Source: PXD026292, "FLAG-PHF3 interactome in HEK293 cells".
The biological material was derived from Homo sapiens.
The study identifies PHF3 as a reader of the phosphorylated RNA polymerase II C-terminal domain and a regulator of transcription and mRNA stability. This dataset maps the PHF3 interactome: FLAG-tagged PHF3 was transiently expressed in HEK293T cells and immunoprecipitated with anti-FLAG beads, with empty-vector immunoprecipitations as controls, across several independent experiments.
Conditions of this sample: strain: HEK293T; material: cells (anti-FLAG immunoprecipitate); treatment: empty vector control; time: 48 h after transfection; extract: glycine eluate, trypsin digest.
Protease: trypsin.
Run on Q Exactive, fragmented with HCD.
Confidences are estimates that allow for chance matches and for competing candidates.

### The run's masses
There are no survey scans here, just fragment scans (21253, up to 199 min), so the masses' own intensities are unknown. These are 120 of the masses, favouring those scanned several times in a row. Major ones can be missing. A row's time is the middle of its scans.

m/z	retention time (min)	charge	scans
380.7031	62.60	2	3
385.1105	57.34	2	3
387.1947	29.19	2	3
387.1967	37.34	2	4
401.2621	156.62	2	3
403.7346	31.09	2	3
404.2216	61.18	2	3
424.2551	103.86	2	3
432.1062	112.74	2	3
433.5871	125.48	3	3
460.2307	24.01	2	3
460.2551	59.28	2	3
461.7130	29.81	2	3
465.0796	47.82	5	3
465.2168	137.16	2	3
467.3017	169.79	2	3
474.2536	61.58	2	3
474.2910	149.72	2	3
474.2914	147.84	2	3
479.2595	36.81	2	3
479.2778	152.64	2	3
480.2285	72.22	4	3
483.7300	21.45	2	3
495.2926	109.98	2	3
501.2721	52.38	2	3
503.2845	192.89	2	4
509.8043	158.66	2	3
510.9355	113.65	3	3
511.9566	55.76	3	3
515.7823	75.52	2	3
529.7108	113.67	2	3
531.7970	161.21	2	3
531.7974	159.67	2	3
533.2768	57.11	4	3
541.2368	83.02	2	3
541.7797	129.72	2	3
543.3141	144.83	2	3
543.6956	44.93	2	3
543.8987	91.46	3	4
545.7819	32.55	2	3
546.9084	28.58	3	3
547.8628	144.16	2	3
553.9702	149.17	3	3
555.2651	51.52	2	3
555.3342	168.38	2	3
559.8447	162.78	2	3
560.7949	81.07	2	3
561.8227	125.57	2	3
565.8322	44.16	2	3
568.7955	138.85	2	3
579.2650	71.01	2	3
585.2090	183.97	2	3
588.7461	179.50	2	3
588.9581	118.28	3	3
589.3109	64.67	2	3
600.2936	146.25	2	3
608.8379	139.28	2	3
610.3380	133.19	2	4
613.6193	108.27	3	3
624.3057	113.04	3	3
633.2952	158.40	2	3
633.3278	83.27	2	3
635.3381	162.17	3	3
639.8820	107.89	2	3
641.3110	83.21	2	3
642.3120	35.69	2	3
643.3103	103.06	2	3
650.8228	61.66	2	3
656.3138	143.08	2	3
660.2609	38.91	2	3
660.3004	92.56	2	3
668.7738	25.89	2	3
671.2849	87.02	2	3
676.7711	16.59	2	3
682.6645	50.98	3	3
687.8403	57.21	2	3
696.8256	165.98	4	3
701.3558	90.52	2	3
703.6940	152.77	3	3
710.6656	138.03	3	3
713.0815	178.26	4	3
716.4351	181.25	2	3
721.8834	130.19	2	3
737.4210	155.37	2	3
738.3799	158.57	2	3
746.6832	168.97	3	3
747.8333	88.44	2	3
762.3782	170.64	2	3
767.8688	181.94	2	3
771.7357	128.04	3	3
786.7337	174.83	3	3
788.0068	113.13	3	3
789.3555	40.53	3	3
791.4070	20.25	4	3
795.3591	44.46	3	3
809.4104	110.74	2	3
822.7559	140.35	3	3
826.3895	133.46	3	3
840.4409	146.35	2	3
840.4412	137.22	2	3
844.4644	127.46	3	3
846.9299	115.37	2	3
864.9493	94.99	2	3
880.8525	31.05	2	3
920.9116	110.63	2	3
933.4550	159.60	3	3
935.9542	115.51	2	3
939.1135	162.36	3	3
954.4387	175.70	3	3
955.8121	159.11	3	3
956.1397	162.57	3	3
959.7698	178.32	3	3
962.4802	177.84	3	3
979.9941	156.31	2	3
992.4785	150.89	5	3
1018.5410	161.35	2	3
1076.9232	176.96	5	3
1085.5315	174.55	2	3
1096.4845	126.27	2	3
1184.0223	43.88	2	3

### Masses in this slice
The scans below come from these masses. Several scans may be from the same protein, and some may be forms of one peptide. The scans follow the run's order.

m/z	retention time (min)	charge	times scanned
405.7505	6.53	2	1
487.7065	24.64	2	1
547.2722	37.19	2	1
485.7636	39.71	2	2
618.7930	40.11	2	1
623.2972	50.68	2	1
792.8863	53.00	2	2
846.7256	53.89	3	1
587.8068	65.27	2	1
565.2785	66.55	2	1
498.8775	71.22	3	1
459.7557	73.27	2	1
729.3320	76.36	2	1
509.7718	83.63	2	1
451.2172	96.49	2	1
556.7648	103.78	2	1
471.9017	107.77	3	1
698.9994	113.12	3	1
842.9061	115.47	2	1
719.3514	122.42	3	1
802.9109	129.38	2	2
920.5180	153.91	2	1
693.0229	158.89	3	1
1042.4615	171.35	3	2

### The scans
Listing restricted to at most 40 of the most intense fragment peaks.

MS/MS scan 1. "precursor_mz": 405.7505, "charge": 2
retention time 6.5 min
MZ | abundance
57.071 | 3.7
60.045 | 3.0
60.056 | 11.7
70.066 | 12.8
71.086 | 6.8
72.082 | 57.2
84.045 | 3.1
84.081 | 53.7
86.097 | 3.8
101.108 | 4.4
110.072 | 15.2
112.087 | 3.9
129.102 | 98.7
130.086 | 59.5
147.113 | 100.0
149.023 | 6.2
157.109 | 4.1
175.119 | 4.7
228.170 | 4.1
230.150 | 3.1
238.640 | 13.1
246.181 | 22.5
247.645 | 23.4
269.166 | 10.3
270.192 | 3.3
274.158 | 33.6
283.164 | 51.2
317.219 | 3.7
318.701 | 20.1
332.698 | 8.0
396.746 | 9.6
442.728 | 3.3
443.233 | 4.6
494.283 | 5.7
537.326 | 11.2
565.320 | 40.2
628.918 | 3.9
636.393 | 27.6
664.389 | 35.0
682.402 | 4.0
Possible sequences:
- RIHSAVK, 0.95
Protein: Large ribosomal subunit protein mL62 (MRPL58, Q14197)
Fragment annotation: 147.113: y(1), 246.181: y(2), 317.219: y(3), 270.192: b(2), 494.283: b(4), 247.645: b(4) 2+, 565.320: b(5), 283.164: b(5) 2+, 664.389: b(6), 332.698: b(6) 2+, 129.102: y(1)-H2O, 130.086: y(1)-NH3, 228.170: y(2)-H2O, 238.640: b(4)-H2O 2+, 274.158: b(5)-H2O 2+, 537.326: a(5), 636.393: a(6), 396.746: precursor-H2O 2+, 60.045: imm(S), 72.082: imm(V), 84.081: imm(K-NH3), 86.097: imm(L/I), 101.108: imm(K), 110.072: imm(H), 112.087: imm(R-NH3)

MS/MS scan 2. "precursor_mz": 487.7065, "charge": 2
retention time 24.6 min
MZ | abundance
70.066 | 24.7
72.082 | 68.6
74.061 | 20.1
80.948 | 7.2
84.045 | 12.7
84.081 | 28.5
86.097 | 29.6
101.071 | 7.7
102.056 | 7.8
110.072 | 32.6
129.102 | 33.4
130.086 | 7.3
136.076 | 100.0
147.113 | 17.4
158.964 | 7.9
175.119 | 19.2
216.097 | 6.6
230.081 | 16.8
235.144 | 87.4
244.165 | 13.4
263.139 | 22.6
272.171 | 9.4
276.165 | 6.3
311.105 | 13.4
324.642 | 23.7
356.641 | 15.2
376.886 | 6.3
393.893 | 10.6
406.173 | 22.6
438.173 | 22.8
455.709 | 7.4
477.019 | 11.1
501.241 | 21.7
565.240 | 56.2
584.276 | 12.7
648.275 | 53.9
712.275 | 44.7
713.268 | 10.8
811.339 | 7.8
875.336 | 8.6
Possible sequences:
- VYM(ox)GEM(ox)GR, 0.99
Protein: NADPH--cytochrome P450 reductase (POR, P16435)
Fragment annotation: 175.119: y(1), 565.240: y(5), 712.275: y(6), 356.641: y(6) 2+, 875.336: y(7), 438.173: y(7) 2+, 263.139: b(2), 501.241: y(5)-CH4SO, 648.275: y(6)-CH4SO, 324.642: y(6)-CH4SO 2+, 811.339: y(7)-CH4SO, 406.173: y(7)-CH4SO 2+, 235.144: a(2), 455.709: precursor-CH4SO 2+, 311.105: int. YM(ox), 72.082: imm(V), 84.045: imm(E-H2O), 102.056: imm(E), 136.076: imm(Y)

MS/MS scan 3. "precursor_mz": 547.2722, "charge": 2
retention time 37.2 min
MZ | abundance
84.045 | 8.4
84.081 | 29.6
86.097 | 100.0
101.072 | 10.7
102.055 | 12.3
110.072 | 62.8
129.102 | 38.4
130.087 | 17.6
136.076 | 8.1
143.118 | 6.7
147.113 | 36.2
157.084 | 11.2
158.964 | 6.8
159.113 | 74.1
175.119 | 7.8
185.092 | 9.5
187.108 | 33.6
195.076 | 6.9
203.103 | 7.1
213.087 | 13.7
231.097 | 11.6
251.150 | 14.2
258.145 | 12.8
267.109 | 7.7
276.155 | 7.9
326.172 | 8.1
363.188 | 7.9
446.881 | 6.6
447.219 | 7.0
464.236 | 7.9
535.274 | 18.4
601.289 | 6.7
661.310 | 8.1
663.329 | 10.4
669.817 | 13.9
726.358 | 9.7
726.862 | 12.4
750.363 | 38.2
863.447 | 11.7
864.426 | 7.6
Possible sequences:
- ETISQATSEK, 0.99
Protein: Centrosomal protein of 97 kDa (CEP97, Q8IW35)
Fragment annotation: 147.113: y(1), 276.155: y(2), 363.188: y(3), 464.236: y(4), 535.274: y(5), 663.329: y(6), 750.363: y(7), 863.447: y(8), 231.097: b(2), 129.102: y(1)-H2O, 130.087: y(1)-NH3, 258.145: y(2)-H2O, 213.087: b(2)-H2O, 326.172: b(3)-H2O, 102.055: a(1), 203.103: a(2), 84.045: imm(E-H2O), 84.081: imm(K-NH3), 86.097: imm(L/I), 101.072: imm(Q)

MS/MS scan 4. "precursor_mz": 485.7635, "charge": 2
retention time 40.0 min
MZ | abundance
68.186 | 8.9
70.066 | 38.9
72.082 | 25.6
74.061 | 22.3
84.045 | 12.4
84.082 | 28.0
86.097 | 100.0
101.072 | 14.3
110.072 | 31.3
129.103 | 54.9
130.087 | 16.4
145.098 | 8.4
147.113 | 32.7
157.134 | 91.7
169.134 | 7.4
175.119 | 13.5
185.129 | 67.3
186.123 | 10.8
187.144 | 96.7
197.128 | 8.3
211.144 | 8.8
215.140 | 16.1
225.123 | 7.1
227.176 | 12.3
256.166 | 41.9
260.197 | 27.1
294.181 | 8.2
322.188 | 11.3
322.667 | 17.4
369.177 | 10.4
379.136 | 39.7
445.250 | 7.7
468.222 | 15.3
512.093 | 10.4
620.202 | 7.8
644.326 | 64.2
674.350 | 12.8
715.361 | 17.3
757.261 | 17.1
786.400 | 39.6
Possible sequences:
- ALAAPAAEEK, 0.90
Protein: Large neutral amino acids transporter small subunit 1 (SLC7A5, Q01650)
Fragment annotation: 147.113: y(1), 644.326: y(6), 322.667: y(6) 2+, 715.361: y(7), 786.400: y(8), 185.129: b(2), 256.166: b(3), 129.103: y(1)-H2O, 130.087: y(1)-NH3, 157.134: a(2), 369.177: int. PAAE, 70.066: imm(P), 84.045: imm(E-H2O), 84.082: imm(K-NH3), 86.097: imm(L/I)

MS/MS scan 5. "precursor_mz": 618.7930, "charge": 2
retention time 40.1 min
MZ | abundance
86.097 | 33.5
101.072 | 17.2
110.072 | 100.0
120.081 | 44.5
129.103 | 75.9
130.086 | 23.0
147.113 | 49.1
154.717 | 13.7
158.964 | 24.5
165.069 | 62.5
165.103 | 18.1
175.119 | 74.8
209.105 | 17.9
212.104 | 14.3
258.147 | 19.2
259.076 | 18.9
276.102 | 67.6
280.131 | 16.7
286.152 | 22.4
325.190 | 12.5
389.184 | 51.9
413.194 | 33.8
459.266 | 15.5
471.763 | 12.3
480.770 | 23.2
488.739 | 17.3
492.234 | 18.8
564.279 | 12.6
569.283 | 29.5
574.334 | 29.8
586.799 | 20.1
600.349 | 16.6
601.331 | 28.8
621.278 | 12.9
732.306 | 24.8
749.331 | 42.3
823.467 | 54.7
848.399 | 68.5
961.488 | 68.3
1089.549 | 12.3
Possible sequences:
- M(ox)QLVQESEEK, 0.99
Protein: Protein PIGBOS1 (PIGBOS1, A0A0B4J2F0)
Fragment annotation: 147.113: y(1), 492.234: y(4), 621.278: y(5), 749.331: y(6), 848.399: y(7), 961.488: y(8), 1089.549: y(9), 276.102: b(2), 389.184: b(3), 129.103: y(1)-H2O, 130.086: y(1)-NH3, 258.147: y(2)-H2O, 732.306: y(6)-NH3, 212.104: b(2)-CH4SO, 259.076: b(2)-NH3, 325.190: b(3)-CH4SO, 586.799: precursor-CH4SO 2+, 86.097: imm(L/I), 101.072: imm(Q)

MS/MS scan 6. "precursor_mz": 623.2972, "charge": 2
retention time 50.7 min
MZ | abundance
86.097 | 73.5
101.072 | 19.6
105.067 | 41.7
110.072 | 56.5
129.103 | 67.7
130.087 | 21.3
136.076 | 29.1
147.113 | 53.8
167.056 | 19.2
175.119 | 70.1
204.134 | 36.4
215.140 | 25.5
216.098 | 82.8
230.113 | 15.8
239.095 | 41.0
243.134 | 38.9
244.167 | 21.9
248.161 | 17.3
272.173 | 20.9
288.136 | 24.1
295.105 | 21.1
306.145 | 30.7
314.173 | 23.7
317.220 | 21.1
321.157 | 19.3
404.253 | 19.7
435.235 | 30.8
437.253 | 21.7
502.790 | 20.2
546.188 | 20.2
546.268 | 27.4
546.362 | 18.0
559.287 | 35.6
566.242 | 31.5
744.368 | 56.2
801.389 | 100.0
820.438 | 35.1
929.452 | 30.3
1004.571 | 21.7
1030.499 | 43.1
Possible sequences:
- SQTQGPPDYPR, 0.99
Protein: Large ribosomal subunit protein mL49 (MRPL49, Q13405)
Fragment annotation: 175.119: y(1), 272.173: y(2), 435.235: y(3), 744.368: y(6), 801.389: y(7), 929.452: y(8), 1030.499: y(9), 216.098: b(2), 101.072: imm(Q), 136.076: imm(Y)

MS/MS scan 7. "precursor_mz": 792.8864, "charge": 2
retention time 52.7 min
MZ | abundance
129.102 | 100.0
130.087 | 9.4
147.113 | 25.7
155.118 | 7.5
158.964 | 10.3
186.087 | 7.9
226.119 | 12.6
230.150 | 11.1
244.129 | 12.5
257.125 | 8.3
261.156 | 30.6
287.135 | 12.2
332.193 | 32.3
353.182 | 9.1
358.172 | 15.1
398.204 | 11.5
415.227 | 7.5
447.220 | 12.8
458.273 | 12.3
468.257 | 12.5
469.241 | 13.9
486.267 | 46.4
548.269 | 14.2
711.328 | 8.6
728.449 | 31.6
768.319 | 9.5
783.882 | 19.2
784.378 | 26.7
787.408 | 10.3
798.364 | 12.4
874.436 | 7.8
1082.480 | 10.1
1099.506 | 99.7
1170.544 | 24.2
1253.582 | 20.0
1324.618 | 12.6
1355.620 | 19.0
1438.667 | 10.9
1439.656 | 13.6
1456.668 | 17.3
Possible sequences:
- KTGQAPGFSYTDANK, 0.99
Protein: Cytochrome c (CYCS, P62894, Bos taurus), a common contaminant
Fragment annotation: 147.113: y(1), 261.156: y(2), 332.193: y(3), 447.220: y(4), 548.269: y(5), 711.328: y(6), 798.364: y(7), 1099.506: y(10), 1170.544: y(11), 1355.620: y(13), 1456.668: y(14), 230.150: b(2), 415.227: b(4), 486.267: b(5), 787.408: b(8), 874.436: b(9), 1253.582: b(12), 1324.618: b(13), 1438.667: b(14), 129.102: y(1)-H2O, 130.087: y(1)-NH3, 244.129: y(2)-NH3, 1082.480: y(10)-NH3, 1439.656: y(14)-NH3, 398.204: b(4)-NH3, 468.257: b(5)-H2O, 469.241: b(5)-NH3, 458.273: a(5), 783.882: precursor-H2O 2+, 784.378: precursor-NH3 2+, 186.087: int. GQ, 226.119: int. APG, 257.125: int. GQA, 287.135: int. TGQ, 358.172: int. TGQA

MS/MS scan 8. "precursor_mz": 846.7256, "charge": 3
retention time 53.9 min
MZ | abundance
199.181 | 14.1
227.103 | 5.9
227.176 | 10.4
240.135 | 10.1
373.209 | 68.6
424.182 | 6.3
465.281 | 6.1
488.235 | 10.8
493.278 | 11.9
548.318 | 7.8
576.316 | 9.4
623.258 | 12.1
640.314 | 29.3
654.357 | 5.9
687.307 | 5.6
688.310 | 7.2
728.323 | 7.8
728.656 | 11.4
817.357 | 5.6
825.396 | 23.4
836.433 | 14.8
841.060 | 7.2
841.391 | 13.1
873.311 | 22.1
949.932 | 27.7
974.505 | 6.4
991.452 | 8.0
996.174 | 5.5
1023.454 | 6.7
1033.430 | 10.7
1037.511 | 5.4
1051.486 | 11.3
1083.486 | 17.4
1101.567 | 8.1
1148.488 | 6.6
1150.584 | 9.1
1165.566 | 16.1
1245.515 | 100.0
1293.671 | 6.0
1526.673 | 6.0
Possible sequences:
- ILEHM(ox)PVSNQKPDTDEAEDPEK, 0.99
Protein: Probable ATP-dependent RNA helicase DDX23 (DDX23, Q9BUQ8)
Fragment annotation: 373.209: y(3), 488.235: y(4), 688.310: y(6), 817.357: y(7), 1033.430: y(9), 1245.515: y(11), 623.258: y(11) 2+, 687.307: y(12) 2+, 949.932: y(17) 2+, 1023.454: y(18) 2+, 728.323: y(19) 3+, 227.176: b(2), 493.278: b(4), 640.314: b(5), 836.433: b(7), 1037.511: b(9), 1165.566: b(10), 1293.671: b(11), 1083.486: b(19) 2+, 991.452: y(18)-CH4SO 2+, 576.316: b(5)-CH4SO, 1101.567: b(10)-CH4SO, 199.181: a(2), 465.281: a(4), 825.396: precursor-CH4SO 3+, 841.060: precursor-NH3 3+, 227.103: int. PE, 654.357: int. PVSNQK, 728.656: y(19) 3+ 13C, 841.391: precursor-NH3 3+ 13C

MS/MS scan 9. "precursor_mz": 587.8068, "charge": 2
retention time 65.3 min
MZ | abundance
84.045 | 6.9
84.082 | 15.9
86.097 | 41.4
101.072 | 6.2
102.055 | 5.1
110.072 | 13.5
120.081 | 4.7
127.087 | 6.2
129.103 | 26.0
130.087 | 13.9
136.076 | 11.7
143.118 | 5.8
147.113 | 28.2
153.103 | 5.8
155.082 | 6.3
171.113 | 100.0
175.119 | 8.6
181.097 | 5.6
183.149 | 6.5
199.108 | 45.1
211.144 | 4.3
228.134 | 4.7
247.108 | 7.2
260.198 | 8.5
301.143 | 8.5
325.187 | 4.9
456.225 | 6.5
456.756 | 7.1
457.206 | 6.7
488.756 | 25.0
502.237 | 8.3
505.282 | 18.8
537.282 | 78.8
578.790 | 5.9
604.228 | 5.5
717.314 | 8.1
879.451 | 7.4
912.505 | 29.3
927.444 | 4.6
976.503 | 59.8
Possible sequences:
- TPPTM(ox)EEILK, 0.99
Protein: NADH dehydrogenase [ubiquinone] 1 alpha subcomplex assembly factor 2 (NDUFAF2, Q8N183)
Fragment annotation: 147.113: y(1), 260.198: y(2), 879.451: y(7), 976.503: y(8), 488.756: y(8) 2+, 537.282: y(9) 2+, 199.108: b(2), 129.103: y(1)-H2O, 130.087: y(1)-NH3, 912.505: y(8)-CH4SO, 456.756: y(8)-CH4SO 2+, 505.282: y(9)-CH4SO 2+, 181.097: b(2)-H2O, 171.113: a(2), 604.228: int. PTM(ox)EE, 717.314: int. PTM(ox)EEI, 84.045: imm(E-H2O), 84.082: imm(K-NH3), 86.097: imm(L/I), 102.055: imm(E)

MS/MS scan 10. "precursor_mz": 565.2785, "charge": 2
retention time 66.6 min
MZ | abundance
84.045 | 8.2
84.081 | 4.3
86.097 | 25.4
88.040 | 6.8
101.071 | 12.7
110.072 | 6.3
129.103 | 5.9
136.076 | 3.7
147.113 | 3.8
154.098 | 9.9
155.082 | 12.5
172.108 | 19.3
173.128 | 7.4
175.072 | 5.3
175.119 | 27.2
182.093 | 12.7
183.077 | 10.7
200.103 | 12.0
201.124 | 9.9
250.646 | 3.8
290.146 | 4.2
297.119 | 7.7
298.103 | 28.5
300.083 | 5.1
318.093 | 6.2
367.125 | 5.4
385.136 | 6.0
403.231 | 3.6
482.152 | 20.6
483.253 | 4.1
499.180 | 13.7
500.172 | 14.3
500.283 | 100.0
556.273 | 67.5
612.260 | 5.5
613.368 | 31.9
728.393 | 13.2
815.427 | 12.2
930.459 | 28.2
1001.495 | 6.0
Possible sequences:
- QADSDIPLDR, 0.99
Protein: Large ribosomal subunit protein mL62 (MRPL58, Q14197)
Fragment annotation: 175.119: y(1), 290.146: y(2), 403.231: y(3), 500.283: y(4), 613.368: y(5), 728.393: y(6), 815.427: y(7), 930.459: y(8), 1001.495: y(9), 200.103: b(2), 483.253: y(4)-NH3, 182.093: b(2)-H2O, 183.077: b(2)-NH3, 297.119: b(3)-H2O, 298.103: b(3)-NH3, 385.136: b(4)-NH3, 499.180: b(5)-H2O, 612.260: b(6)-H2O, 101.071: a(1), 172.108: a(2), 556.273: precursor-H2O 2+, 300.083: int. DSD-H2O, 318.093: int. DSD, 84.045: imm(Q-NH3), 86.097: imm(L/I), 88.040: imm(D)

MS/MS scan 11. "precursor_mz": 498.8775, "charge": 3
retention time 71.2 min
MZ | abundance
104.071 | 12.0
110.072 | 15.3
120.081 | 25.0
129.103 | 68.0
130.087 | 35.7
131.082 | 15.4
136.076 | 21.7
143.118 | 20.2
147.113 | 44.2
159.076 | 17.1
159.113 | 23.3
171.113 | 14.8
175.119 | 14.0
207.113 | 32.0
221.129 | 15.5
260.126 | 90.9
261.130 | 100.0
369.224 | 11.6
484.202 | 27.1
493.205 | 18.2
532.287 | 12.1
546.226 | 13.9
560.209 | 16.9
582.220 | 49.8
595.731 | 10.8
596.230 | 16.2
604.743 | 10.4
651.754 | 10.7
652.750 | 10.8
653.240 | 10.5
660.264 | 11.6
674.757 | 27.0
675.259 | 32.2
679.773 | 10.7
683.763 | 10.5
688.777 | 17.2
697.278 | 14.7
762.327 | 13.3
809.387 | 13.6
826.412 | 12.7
Possible sequences:
- TGQAPGFSYTDANK with a calcium ion in place of two protons (+37.947 Da) (unlocalised), 0.40
Protein: Cytochrome c (CYCS, P62894, Bos taurus), a common contaminant, if the peptide is right
Fragment annotation: 147.113: y(1), 131.082: y(2) 2+, 604.743: y(11) 2+, 159.076: b(2), 129.103: y(1)-H2O, 130.087: y(1)-NH3, 596.230: y(11)-NH3 2+, 660.264: y(12)-NH3 2+, 688.777: y(13)-NH3 2+, 493.205: precursor-NH3 3+, 120.081: imm(F), 136.076: imm(Y)

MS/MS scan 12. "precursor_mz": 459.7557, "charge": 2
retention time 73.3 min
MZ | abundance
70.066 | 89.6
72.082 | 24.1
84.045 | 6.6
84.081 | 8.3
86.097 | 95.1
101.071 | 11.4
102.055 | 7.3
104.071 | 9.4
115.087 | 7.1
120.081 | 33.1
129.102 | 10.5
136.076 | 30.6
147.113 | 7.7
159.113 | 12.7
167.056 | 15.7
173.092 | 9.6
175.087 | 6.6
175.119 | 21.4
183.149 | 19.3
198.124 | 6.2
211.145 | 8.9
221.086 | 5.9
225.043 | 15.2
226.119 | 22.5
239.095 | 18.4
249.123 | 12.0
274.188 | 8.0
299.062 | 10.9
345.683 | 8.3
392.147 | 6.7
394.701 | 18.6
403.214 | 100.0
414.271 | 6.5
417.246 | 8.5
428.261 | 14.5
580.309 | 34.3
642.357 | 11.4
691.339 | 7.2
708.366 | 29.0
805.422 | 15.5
Possible sequences:
- LPQYLER, 0.99
Protein: Small ribosomal subunit protein mS27 (MRPS27, Q92552) (or a close relative)
Fragment annotation: 175.119: y(1), 417.246: y(3), 580.309: y(4), 708.366: y(5), 805.422: y(6), 403.214: y(6) 2+, 211.145: b(2), 691.339: y(5)-NH3, 345.683: y(5)-H2O 2+, 394.701: y(6)-NH3 2+, 183.149: a(2), 198.124: int. PQ-CO, 226.119: int. PQ, 70.066: imm(P), 84.045: imm(E-H2O), 86.097: imm(L/I), 101.071: imm(Q), 102.055: imm(E), 136.076: imm(Y)

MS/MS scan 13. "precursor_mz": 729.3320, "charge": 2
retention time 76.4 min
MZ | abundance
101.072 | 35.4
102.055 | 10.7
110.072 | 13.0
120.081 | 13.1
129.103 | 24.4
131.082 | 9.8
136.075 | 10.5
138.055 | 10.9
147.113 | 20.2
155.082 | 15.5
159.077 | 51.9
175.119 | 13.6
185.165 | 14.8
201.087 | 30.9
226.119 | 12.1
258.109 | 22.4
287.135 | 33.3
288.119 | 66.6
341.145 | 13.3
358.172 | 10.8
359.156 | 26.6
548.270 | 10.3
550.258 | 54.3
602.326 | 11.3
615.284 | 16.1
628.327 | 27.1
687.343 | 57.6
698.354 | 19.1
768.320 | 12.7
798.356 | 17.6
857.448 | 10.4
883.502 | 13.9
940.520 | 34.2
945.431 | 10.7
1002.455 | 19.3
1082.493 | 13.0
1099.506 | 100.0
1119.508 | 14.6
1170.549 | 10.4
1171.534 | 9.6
Against scan 7, this peptide measures about 127.11 Da lighter. Recurring here: scan 7's y(1), y(5), y(10) and y(11). Shifted by that mass: scan 7's b(4) to 288.119 (b(3) here), b(5) to 359.156 (b(4) here).
Possible sequences:
- TGQ(deam)APGFSYTDANK, 0.98
Protein: Cytochrome c (CYCS, P62894, Bos taurus), a common contaminant
Fragment annotation: 147.113: y(1), 548.270: y(5), 945.431: y(8), 1002.455: y(9), 1099.506: y(10), 550.258: y(10) 2+, 1170.549: y(11), 159.077: b(2), 288.119: b(3), 359.156: b(4), 129.103: y(1)-H2O, 341.145: b(4)-H2O, 131.082: a(2), 155.082: int. PG, 201.087: int. Q(deam)A, 226.119: int. APG, 258.109: int. GQ(deam)A, 120.081: imm(F), 136.075: imm(Y)

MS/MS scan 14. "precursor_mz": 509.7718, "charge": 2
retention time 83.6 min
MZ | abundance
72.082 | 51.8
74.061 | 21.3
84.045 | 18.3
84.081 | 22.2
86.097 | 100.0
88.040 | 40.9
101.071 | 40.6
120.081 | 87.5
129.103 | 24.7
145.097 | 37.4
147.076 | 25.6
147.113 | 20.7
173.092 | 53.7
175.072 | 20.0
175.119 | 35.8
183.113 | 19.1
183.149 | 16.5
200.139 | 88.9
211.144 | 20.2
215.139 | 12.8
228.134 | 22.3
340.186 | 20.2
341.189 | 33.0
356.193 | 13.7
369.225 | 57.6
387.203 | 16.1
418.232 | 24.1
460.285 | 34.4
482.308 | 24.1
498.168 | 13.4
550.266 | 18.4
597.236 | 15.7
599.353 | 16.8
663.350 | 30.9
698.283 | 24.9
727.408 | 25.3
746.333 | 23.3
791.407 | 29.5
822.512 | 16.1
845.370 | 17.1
Possible sequences:
- NLQLLM(ox)DR, 0.99
Protein: Eukaryotic translation initiation factor 3 subunit H (EIF3H, O15372)
Fragment annotation: 175.119: y(1), 550.266: y(4), 663.350: y(5), 791.407: y(6), 228.134: b(2), 356.193: b(3), 599.353: y(5)-CH4SO, 727.408: y(6)-CH4SO, 387.203: y(6)-H2O 2+, 200.139: a(2), 84.045: imm(Q-NH3), 86.097: imm(L/I), 88.040: imm(D), 101.071: imm(Q)

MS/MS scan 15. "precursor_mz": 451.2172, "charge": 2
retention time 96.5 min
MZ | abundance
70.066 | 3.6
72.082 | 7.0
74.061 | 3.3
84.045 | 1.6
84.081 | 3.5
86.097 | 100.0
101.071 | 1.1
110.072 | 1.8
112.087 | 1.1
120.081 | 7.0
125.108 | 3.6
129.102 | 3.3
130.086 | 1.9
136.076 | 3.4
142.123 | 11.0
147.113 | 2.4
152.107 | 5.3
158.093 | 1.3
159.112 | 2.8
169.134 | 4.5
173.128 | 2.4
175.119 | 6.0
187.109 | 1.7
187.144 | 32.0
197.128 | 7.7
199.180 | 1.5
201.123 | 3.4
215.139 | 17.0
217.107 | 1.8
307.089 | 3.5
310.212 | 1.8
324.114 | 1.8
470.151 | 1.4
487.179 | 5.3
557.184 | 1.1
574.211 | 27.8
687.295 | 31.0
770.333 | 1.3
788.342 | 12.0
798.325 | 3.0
Possible sequences:
- LTISYC(mmts)R, 0.99
Protein: Large ribosomal subunit protein mL62 (MRPL58, Q14197)
Fragment annotation: 175.119: y(1), 324.114: y(2), 487.179: y(3), 574.211: y(4), 687.295: y(5), 788.342: y(6), 215.139: b(2), 158.093: y(1)-NH3, 307.089: y(2)-NH3, 470.151: y(3)-NH3, 557.184: y(4)-NH3, 770.333: y(6)-H2O, 197.128: b(2)-H2O, 310.212: b(3)-H2O, 187.144: a(2), 173.128: int. IS-CO, 201.123: int. IS, 74.061: imm(T), 86.097: imm(L/I), 112.087: imm(R-NH3), 136.076: imm(Y)

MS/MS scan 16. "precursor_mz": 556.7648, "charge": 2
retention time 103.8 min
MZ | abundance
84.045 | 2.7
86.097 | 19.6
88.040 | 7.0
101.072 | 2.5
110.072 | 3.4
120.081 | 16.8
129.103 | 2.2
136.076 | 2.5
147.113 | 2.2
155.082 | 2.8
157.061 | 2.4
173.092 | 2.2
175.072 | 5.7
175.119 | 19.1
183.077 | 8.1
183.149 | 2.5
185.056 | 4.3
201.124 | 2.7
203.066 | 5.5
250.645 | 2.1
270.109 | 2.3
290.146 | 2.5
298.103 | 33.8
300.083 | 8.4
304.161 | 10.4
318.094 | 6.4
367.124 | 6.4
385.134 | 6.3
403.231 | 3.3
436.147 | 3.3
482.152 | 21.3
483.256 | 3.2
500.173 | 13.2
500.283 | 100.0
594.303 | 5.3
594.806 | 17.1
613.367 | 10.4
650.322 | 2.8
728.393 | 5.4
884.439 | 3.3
Compared with scan 10, this peptide measures about 17.03 Da lighter. Recurring here: scan 10's y(1), y(2), y(3), y(4), y(5) and y(6). Shifted by that mass: that scan's b(2) to 183.077.
Possible sequences:
- (pyro)-QADSDIPLDR, 0.99
Protein: Large ribosomal subunit protein mL62 (MRPL58, Q14197)
Fragment annotation: 175.119: y(1), 290.146: y(2), 403.231: y(3), 500.283: y(4), 613.367: y(5), 728.393: y(6), 183.077: b(2), 298.103: b(3), 385.134: b(4), 483.256: y(4)-NH3, 367.124: b(4)-H2O, 482.152: b(5)-H2O, 84.045: a(1), 155.082: a(2), 270.109: a(3), 175.072: int. DS-CO, 185.056: int. DS-H2O, 203.066: int. DS, 300.083: int. DSD-H2O, 318.094: int. DSD, 86.097: imm(L/I), 88.040: imm(D), 101.072: imm(Q)

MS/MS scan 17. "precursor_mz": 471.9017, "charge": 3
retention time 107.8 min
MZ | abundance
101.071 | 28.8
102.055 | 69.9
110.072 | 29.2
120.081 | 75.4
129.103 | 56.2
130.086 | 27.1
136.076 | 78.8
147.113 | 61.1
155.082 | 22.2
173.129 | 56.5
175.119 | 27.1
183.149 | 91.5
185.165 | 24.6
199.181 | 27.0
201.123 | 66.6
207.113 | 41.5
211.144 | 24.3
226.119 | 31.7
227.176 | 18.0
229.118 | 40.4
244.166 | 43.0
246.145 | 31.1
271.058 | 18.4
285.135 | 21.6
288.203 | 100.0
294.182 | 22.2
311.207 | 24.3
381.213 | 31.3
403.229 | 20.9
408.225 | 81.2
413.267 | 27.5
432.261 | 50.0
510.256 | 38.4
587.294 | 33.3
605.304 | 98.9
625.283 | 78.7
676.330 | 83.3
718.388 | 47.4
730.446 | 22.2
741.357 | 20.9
Possible sequences:
- KGFVEDLDESFK, 0.99
Protein: Protein disulfide-isomerase TMX3 (TMX3, Q96JJ7)
Fragment annotation: 147.113: y(1), 294.182: y(2), 381.213: y(3), 510.256: y(4), 625.283: y(5), 432.261: b(4), 676.330: b(6), 129.103: y(1)-H2O, 130.086: y(1)-NH3, 102.055: imm(E), 120.081: imm(F)

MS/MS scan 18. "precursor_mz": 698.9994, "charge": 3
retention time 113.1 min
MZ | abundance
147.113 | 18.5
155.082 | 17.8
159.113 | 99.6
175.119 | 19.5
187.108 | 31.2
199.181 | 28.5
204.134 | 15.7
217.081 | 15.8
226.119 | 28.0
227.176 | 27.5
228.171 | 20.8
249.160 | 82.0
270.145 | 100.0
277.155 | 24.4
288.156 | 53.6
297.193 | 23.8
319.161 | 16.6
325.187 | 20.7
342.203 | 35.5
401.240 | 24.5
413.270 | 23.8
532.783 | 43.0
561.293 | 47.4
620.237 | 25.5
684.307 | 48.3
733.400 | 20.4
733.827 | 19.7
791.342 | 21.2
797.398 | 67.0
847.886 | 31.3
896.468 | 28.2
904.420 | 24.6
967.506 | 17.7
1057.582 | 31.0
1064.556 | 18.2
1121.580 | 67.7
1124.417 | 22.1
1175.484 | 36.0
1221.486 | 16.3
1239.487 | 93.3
Possible sequences:
- SSILLDVKPW(ox)DDETDM(ox)AK, 0.35
Protein: Elongation factor 1-beta (EEF1B2, P24534), if the peptide is right
Fragment annotation: 147.113: y(1), 1239.487: y(10), 733.827: y(12) 2+, 791.342: y(13) 2+, 847.886: y(14) 2+, 904.420: y(15) 2+, 288.156: b(3), 401.240: b(4), 1124.417: y(9)-H2O, 1175.484: y(10)-CH4SO, 1221.486: y(10)-H2O, 270.145: b(3)-H2O, 342.203: int. LLD

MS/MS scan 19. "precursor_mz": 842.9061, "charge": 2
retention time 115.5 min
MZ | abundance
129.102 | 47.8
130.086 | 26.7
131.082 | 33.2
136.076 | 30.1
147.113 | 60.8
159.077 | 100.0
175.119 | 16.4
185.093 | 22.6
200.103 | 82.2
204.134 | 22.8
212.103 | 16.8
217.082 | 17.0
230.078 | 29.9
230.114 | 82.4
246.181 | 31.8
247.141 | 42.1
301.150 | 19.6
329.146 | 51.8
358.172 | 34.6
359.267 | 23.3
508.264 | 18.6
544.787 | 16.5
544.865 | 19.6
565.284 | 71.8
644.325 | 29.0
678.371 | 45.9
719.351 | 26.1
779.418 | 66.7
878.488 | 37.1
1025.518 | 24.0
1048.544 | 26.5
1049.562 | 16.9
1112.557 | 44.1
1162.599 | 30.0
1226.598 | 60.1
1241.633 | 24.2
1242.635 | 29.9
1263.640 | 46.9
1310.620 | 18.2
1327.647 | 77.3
Possible sequences:
- SAAQTNSM(ox)VTLGC(mmts)LVK, 0.99
Fragment annotation: 147.113: y(1), 246.181: y(2), 359.267: y(3), 508.264: y(4), 565.284: y(5), 678.371: y(6), 779.418: y(7), 878.488: y(8), 1025.518: y(9), 1112.557: y(10), 1226.598: y(11), 1327.647: y(12), 159.077: b(2), 230.114: b(3), 358.172: b(4), 129.102: y(1)-H2O, 130.086: y(1)-NH3, 1162.599: y(11)-CH4SO, 1263.640: y(12)-CH4SO, 1310.620: y(12)-NH3, 719.351: y(13)-H2O 2+, 212.103: b(3)-H2O, 131.082: a(2), 200.103: int. AQ, 301.150: int. AQT

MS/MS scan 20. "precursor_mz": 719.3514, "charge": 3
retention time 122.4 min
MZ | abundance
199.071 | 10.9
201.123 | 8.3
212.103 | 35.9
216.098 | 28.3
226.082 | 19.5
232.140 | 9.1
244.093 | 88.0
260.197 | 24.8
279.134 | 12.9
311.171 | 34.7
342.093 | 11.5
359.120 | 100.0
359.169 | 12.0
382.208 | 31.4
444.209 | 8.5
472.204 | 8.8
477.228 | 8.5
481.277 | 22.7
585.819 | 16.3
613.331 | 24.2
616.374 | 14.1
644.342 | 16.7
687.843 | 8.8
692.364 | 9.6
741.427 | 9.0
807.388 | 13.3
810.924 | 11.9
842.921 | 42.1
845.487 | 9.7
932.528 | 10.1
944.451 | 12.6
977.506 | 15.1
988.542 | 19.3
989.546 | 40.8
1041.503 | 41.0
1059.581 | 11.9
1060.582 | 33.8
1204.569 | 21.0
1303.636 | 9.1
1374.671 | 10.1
Possible sequences:
- NEDIPNVAVYPHN(deam)GM(ox)IDLK, 0.98
Protein: Sodium/potassium-transporting ATPase subunit beta-3 (ATP1B3, P54709)
Fragment annotation: 260.197: y(2), 692.364: y(6), 807.388: y(7), 944.451: y(8), 1041.503: y(9), 1204.569: y(10), 1303.636: y(11), 1374.671: y(12), 687.843: y(12) 2+, 842.921: y(15) 2+, 244.093: b(2), 359.120: b(3), 472.204: b(4), 977.506: y(9)-CH4SO, 810.924: y(15)-CH4SO 2+, 226.082: b(2)-H2O, 342.093: b(3)-NH3, 216.098: a(2), 444.209: a(4), 212.103: int. PN, 311.171: int. PNV, 382.208: int. PNVA, 481.277: int. PNVAV, 644.342: int. PNVAVY

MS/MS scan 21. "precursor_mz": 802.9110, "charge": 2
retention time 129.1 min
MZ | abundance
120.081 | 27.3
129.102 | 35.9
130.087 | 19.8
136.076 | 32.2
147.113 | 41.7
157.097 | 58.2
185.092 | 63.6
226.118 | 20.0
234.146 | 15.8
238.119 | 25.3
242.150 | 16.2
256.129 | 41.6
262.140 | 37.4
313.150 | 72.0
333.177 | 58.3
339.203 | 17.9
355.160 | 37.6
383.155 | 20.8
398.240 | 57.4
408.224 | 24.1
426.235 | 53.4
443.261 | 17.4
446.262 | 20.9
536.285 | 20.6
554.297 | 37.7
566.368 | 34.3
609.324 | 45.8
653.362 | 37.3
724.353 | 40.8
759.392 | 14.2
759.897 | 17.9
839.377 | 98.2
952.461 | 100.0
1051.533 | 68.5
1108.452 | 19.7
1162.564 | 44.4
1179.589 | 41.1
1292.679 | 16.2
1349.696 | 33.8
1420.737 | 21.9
Possible sequences:
- SPAGLQVLN(deam)DYLADK, 0.99
Protein: Elongation factor 1-beta (EEF1B2, P24534)
Fragment annotation: 147.113: y(1), 262.140: y(2), 333.177: y(3), 446.262: y(4), 609.324: y(5), 724.353: y(6), 839.377: y(7), 952.461: y(8), 1051.533: y(9), 1179.589: y(10), 1292.679: y(11), 1349.696: y(12), 1420.737: y(13), 759.392: y(14) 2+, 185.092: b(2), 256.129: b(3), 313.150: b(4), 426.235: b(5), 554.297: b(6), 653.362: b(7), 129.102: y(1)-H2O, 130.087: y(1)-NH3, 1162.564: y(10)-NH3, 238.119: b(3)-H2O, 408.224: b(5)-H2O, 536.285: b(6)-H2O, 157.097: a(2), 398.240: a(5), 226.118: int. PAG, 242.150: int. LQ, 339.203: int. PAGL, 136.076: imm(Y), 759.897: y(14) 2+ 13C

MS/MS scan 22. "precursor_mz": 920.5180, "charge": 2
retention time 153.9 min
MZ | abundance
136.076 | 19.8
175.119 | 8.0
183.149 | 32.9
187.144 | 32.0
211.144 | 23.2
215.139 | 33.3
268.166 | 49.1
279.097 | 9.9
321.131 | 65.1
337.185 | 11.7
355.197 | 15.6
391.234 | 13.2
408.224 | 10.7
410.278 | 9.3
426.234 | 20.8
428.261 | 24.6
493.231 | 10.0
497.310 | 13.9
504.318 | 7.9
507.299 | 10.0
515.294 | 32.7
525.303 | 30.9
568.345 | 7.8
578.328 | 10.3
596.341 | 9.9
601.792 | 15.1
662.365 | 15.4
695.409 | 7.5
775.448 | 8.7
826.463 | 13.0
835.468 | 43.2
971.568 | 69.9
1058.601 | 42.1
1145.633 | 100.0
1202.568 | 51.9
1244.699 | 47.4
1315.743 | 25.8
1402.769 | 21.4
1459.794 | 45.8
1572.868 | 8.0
Possible sequences:
- GLPLGSAVSSPVLFSPVGR, 0.99
Protein: Nuclear pore complex protein Nup133 (NUP133, Q8WUM0)
Fragment annotation: 175.119: y(1), 428.261: y(4), 515.294: y(5), 662.365: y(6), 775.448: y(7), 971.568: y(9), 1058.601: y(10), 1145.633: y(11), 1244.699: y(12), 1315.743: y(13), 1402.769: y(14), 1459.794: y(15), 1572.868: y(16), 835.468: y(17) 2+, 268.166: b(3), 525.303: b(6), 596.341: b(7), 695.409: b(8), 826.463: y(17)-H2O 2+, 578.328: b(7)-H2O, 497.310: a(6), 568.345: a(7), 183.149: int. LP-CO, 211.144: int. LP, 355.197: int. PLGS, 426.234: int. PLGSA

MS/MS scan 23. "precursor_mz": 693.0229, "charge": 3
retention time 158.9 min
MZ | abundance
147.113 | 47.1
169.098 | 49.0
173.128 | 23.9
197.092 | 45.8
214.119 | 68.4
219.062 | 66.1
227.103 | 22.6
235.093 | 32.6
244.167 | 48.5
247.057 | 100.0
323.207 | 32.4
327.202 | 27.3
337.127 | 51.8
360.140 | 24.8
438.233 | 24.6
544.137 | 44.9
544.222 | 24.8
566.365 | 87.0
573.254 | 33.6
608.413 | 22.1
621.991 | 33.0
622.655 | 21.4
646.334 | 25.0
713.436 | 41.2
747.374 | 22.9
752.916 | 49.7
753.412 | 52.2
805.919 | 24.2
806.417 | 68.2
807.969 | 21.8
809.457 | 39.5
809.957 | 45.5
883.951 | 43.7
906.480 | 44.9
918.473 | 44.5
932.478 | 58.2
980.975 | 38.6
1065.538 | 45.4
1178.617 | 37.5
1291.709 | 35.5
Possible sequences:
- VNPC(mmts)IGGVILFHETLYQK, 0.99
Protein: Fructose-bisphosphate aldolase A (ALDOA, P04075)
Fragment annotation: 147.113: y(1), 438.233: y(3), 918.473: y(7), 1065.538: y(8), 1178.617: y(9), 1291.709: y(10), 752.916: y(13) 2+, 809.457: y(14) 2+, 883.951: y(15) 2+, 932.478: y(16) 2+, 621.991: y(16) 3+, 214.119: b(2), 573.254: b(5), 980.975: y(17)-NH3 2+, 197.092: b(2)-NH3, 327.202: int. IGGV, 360.140: int. PC(mmts)I, 753.412: y(13) 2+ 13C, 809.957: y(14) 2+ 13C

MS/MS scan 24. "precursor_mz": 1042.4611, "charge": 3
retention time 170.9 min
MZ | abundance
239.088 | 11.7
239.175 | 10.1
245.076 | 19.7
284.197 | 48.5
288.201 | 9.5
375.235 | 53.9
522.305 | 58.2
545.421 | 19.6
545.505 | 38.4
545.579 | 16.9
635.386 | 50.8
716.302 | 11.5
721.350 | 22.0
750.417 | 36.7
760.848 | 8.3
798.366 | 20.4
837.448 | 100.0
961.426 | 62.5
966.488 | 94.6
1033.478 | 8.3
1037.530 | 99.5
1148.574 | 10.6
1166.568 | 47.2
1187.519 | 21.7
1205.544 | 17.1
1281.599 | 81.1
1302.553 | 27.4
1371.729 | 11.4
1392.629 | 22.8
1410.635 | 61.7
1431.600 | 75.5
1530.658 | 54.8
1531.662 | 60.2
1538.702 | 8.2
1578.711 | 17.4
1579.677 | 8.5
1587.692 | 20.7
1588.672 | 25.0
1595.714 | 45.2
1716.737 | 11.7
Possible sequences:
- ALVLDC(mmts)HYPEDEVGQEDEAESDIFSIR, 0.99
Protein: Complement component 1 Q subcomponent-binding protein, mitochondrial (C1QBP, Q07021)
Fragment annotation: 288.201: y(2), 375.235: y(3), 522.305: y(4), 635.386: y(5), 750.417: y(6), 837.448: y(7), 966.488: y(8), 1037.530: y(9), 1166.568: y(10), 1281.599: y(11), 1410.635: y(12), 1538.702: y(13), 1595.714: y(14), 284.197: b(3), 798.366: b(7), 961.426: b(8), 1187.519: b(10), 1302.553: b(11), 1431.600: b(12), 716.302: b(12) 2+, 1530.658: b(13), 1587.692: b(14), 1148.574: y(10)-H2O, 1392.629: y(12)-H2O, 760.848: y(13)-H2O 2+, 1578.711: y(14)-NH3, 245.076: int. ED, 1531.662: b(13) 13C

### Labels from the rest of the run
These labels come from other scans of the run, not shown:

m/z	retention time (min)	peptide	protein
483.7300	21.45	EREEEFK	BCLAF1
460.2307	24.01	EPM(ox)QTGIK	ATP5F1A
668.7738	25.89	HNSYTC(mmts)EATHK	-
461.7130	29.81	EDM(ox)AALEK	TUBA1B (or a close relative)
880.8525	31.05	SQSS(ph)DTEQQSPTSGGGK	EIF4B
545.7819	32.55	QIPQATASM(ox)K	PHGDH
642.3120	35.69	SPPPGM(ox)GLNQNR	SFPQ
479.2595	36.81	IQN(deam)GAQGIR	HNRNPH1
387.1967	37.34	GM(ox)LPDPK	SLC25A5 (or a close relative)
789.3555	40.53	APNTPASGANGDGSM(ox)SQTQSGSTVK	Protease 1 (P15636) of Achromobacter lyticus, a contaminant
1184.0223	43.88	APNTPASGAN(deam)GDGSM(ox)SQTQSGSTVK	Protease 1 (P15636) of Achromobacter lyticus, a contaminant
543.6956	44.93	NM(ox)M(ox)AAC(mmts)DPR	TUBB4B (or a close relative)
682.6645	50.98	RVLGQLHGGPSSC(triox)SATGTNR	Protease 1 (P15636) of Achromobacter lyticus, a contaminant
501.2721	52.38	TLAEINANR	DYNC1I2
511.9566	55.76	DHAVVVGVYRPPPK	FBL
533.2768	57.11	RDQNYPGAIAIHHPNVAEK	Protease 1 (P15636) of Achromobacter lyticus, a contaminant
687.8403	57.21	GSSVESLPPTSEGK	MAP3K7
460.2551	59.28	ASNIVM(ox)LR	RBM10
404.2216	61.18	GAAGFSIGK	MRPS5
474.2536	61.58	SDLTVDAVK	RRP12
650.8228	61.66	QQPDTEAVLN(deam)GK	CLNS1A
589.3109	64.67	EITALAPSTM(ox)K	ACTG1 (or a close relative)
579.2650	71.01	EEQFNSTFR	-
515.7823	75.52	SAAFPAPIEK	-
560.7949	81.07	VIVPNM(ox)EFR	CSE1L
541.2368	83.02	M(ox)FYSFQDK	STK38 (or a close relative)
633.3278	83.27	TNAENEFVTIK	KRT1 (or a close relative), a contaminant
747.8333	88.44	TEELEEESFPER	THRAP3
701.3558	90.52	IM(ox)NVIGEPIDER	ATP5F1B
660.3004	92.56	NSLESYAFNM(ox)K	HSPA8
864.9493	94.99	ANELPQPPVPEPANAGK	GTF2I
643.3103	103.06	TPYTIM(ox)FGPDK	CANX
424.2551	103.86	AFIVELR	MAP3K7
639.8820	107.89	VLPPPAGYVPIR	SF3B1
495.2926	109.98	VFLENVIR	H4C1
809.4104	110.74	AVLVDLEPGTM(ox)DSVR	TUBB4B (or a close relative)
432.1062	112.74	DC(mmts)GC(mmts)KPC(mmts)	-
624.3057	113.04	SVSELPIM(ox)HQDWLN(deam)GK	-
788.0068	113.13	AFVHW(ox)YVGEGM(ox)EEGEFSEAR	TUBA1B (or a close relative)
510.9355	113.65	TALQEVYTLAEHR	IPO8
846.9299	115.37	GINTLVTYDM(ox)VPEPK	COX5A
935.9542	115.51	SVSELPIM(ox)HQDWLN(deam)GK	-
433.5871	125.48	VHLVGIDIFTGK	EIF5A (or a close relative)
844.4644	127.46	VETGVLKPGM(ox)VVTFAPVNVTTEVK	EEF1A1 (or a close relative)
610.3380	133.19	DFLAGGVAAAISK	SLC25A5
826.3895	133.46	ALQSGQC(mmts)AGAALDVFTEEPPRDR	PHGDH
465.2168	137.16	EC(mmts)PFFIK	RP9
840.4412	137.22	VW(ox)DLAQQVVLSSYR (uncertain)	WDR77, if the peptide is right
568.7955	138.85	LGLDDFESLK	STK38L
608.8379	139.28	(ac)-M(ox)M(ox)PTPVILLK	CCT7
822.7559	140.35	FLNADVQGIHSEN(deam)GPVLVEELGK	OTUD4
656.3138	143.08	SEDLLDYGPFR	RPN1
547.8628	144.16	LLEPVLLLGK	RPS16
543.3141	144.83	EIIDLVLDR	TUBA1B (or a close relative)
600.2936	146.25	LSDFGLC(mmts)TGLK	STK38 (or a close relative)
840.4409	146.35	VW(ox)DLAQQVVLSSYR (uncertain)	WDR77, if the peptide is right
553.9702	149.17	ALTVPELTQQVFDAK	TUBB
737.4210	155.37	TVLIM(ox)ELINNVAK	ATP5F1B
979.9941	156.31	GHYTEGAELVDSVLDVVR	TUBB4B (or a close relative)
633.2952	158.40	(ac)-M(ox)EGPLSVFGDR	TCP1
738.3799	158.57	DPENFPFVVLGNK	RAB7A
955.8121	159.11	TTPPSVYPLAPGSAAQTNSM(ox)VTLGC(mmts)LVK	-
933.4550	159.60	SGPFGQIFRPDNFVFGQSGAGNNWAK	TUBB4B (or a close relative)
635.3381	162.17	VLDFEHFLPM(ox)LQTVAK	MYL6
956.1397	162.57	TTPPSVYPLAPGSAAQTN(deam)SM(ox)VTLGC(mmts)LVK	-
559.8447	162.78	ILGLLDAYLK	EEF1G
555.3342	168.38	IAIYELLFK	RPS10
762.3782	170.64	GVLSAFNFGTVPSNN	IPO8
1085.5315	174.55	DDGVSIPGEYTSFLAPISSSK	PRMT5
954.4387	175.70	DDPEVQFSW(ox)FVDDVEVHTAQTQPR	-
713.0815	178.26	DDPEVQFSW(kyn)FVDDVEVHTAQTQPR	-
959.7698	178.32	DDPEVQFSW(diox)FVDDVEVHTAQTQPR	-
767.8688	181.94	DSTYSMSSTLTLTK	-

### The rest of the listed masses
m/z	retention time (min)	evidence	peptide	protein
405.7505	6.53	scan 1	RIHSAVK	MRPL58
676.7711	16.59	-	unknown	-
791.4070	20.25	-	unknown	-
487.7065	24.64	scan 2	VYM(ox)GEM(ox)GR	POR
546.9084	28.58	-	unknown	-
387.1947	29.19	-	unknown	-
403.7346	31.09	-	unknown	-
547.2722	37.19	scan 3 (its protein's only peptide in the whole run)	ETISQATSEK	CEP97 (rests on one peptide)
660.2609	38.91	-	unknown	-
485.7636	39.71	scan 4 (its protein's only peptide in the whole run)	ALAAPAAEEK	SLC7A5 (rests on one peptide)
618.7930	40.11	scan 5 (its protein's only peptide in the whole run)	M(ox)QLVQESEEK	PIGBOS1 (rests on one peptide)
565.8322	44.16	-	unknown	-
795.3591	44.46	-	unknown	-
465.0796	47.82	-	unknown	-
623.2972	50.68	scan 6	SQTQGPPDYPR	MRPL49
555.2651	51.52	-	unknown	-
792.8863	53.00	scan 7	KTGQAPGFSYTDANK	CYCS of Bos taurus, a contaminant
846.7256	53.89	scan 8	ILEHM(ox)PVSNQKPDTDEAEDPEK	DDX23
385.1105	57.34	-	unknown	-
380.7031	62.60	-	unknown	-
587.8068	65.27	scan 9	TPPTM(ox)EEILK	NDUFAF2
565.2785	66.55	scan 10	QADSDIPLDR	MRPL58
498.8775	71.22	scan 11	TGQAPGFSYTDANK plus a calcium ion in place of two protons (+37.947 Da), site not determined (only a guess)	CYCS of Bos taurus, a contaminant, if the peptide is right
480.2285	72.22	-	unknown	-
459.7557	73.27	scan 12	LPQYLER	MRPS27 (or a close relative)
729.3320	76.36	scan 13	TGQ(deam)APGFSYTDANK	CYCS of Bos taurus, a contaminant
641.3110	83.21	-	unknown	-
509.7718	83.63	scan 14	NLQLLM(ox)DR	EIF3H
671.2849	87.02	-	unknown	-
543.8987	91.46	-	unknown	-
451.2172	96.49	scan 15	LTISYC(mmts)R	MRPL58
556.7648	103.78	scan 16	(pyro)-QADSDIPLDR	MRPL58
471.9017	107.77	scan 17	KGFVEDLDESFK	TMX3
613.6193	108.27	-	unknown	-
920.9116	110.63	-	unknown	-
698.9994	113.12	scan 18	SSILLDVKPW(ox)DDETDM(ox)AK (only a guess)	EEF1B2, if the peptide is right
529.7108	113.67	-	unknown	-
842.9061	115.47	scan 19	SAAQTNSM(ox)VTLGC(mmts)LVK	-
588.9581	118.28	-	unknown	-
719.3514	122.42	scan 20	NEDIPNVAVYPHN(deam)GM(ox)IDLK	ATP1B3
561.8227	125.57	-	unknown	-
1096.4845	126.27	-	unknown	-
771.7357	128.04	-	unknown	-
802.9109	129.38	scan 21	SPAGLQVLN(deam)DYLADK	EEF1B2
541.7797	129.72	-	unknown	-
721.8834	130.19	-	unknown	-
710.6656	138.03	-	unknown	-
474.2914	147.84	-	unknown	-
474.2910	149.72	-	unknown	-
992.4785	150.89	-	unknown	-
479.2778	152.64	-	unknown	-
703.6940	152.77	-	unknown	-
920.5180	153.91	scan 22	GLPLGSAVSSPVLFSPVGR	NUP133
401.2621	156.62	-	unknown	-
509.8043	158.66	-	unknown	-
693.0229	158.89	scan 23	VNPC(mmts)IGGVILFHETLYQK	ALDOA
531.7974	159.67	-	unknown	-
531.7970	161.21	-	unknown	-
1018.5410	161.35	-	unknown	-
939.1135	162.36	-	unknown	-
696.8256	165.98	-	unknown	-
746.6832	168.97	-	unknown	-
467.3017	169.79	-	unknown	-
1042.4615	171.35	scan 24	ALVLDC(mmts)HYPEDEVGQEDEAESDIFSIR	C1QBP
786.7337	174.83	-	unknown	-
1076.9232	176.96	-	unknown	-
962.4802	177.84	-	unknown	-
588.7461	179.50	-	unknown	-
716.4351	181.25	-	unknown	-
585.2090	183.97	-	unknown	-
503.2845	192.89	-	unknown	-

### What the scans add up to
- Scans 1, 10, 15 and 16: 3 peptides of Large ribosomal subunit protein mL62 (MRPL58, Q14197). These scans cover residues 67-83 and 192-198 of its 206 residues.
- Scans 7 and 13: 2 peptides of Cytochrome c (CYCS, P62894, Bos taurus), a common contaminant. These scans cover residues 40-54 of its 105 residues. Scan 11 may belong here too.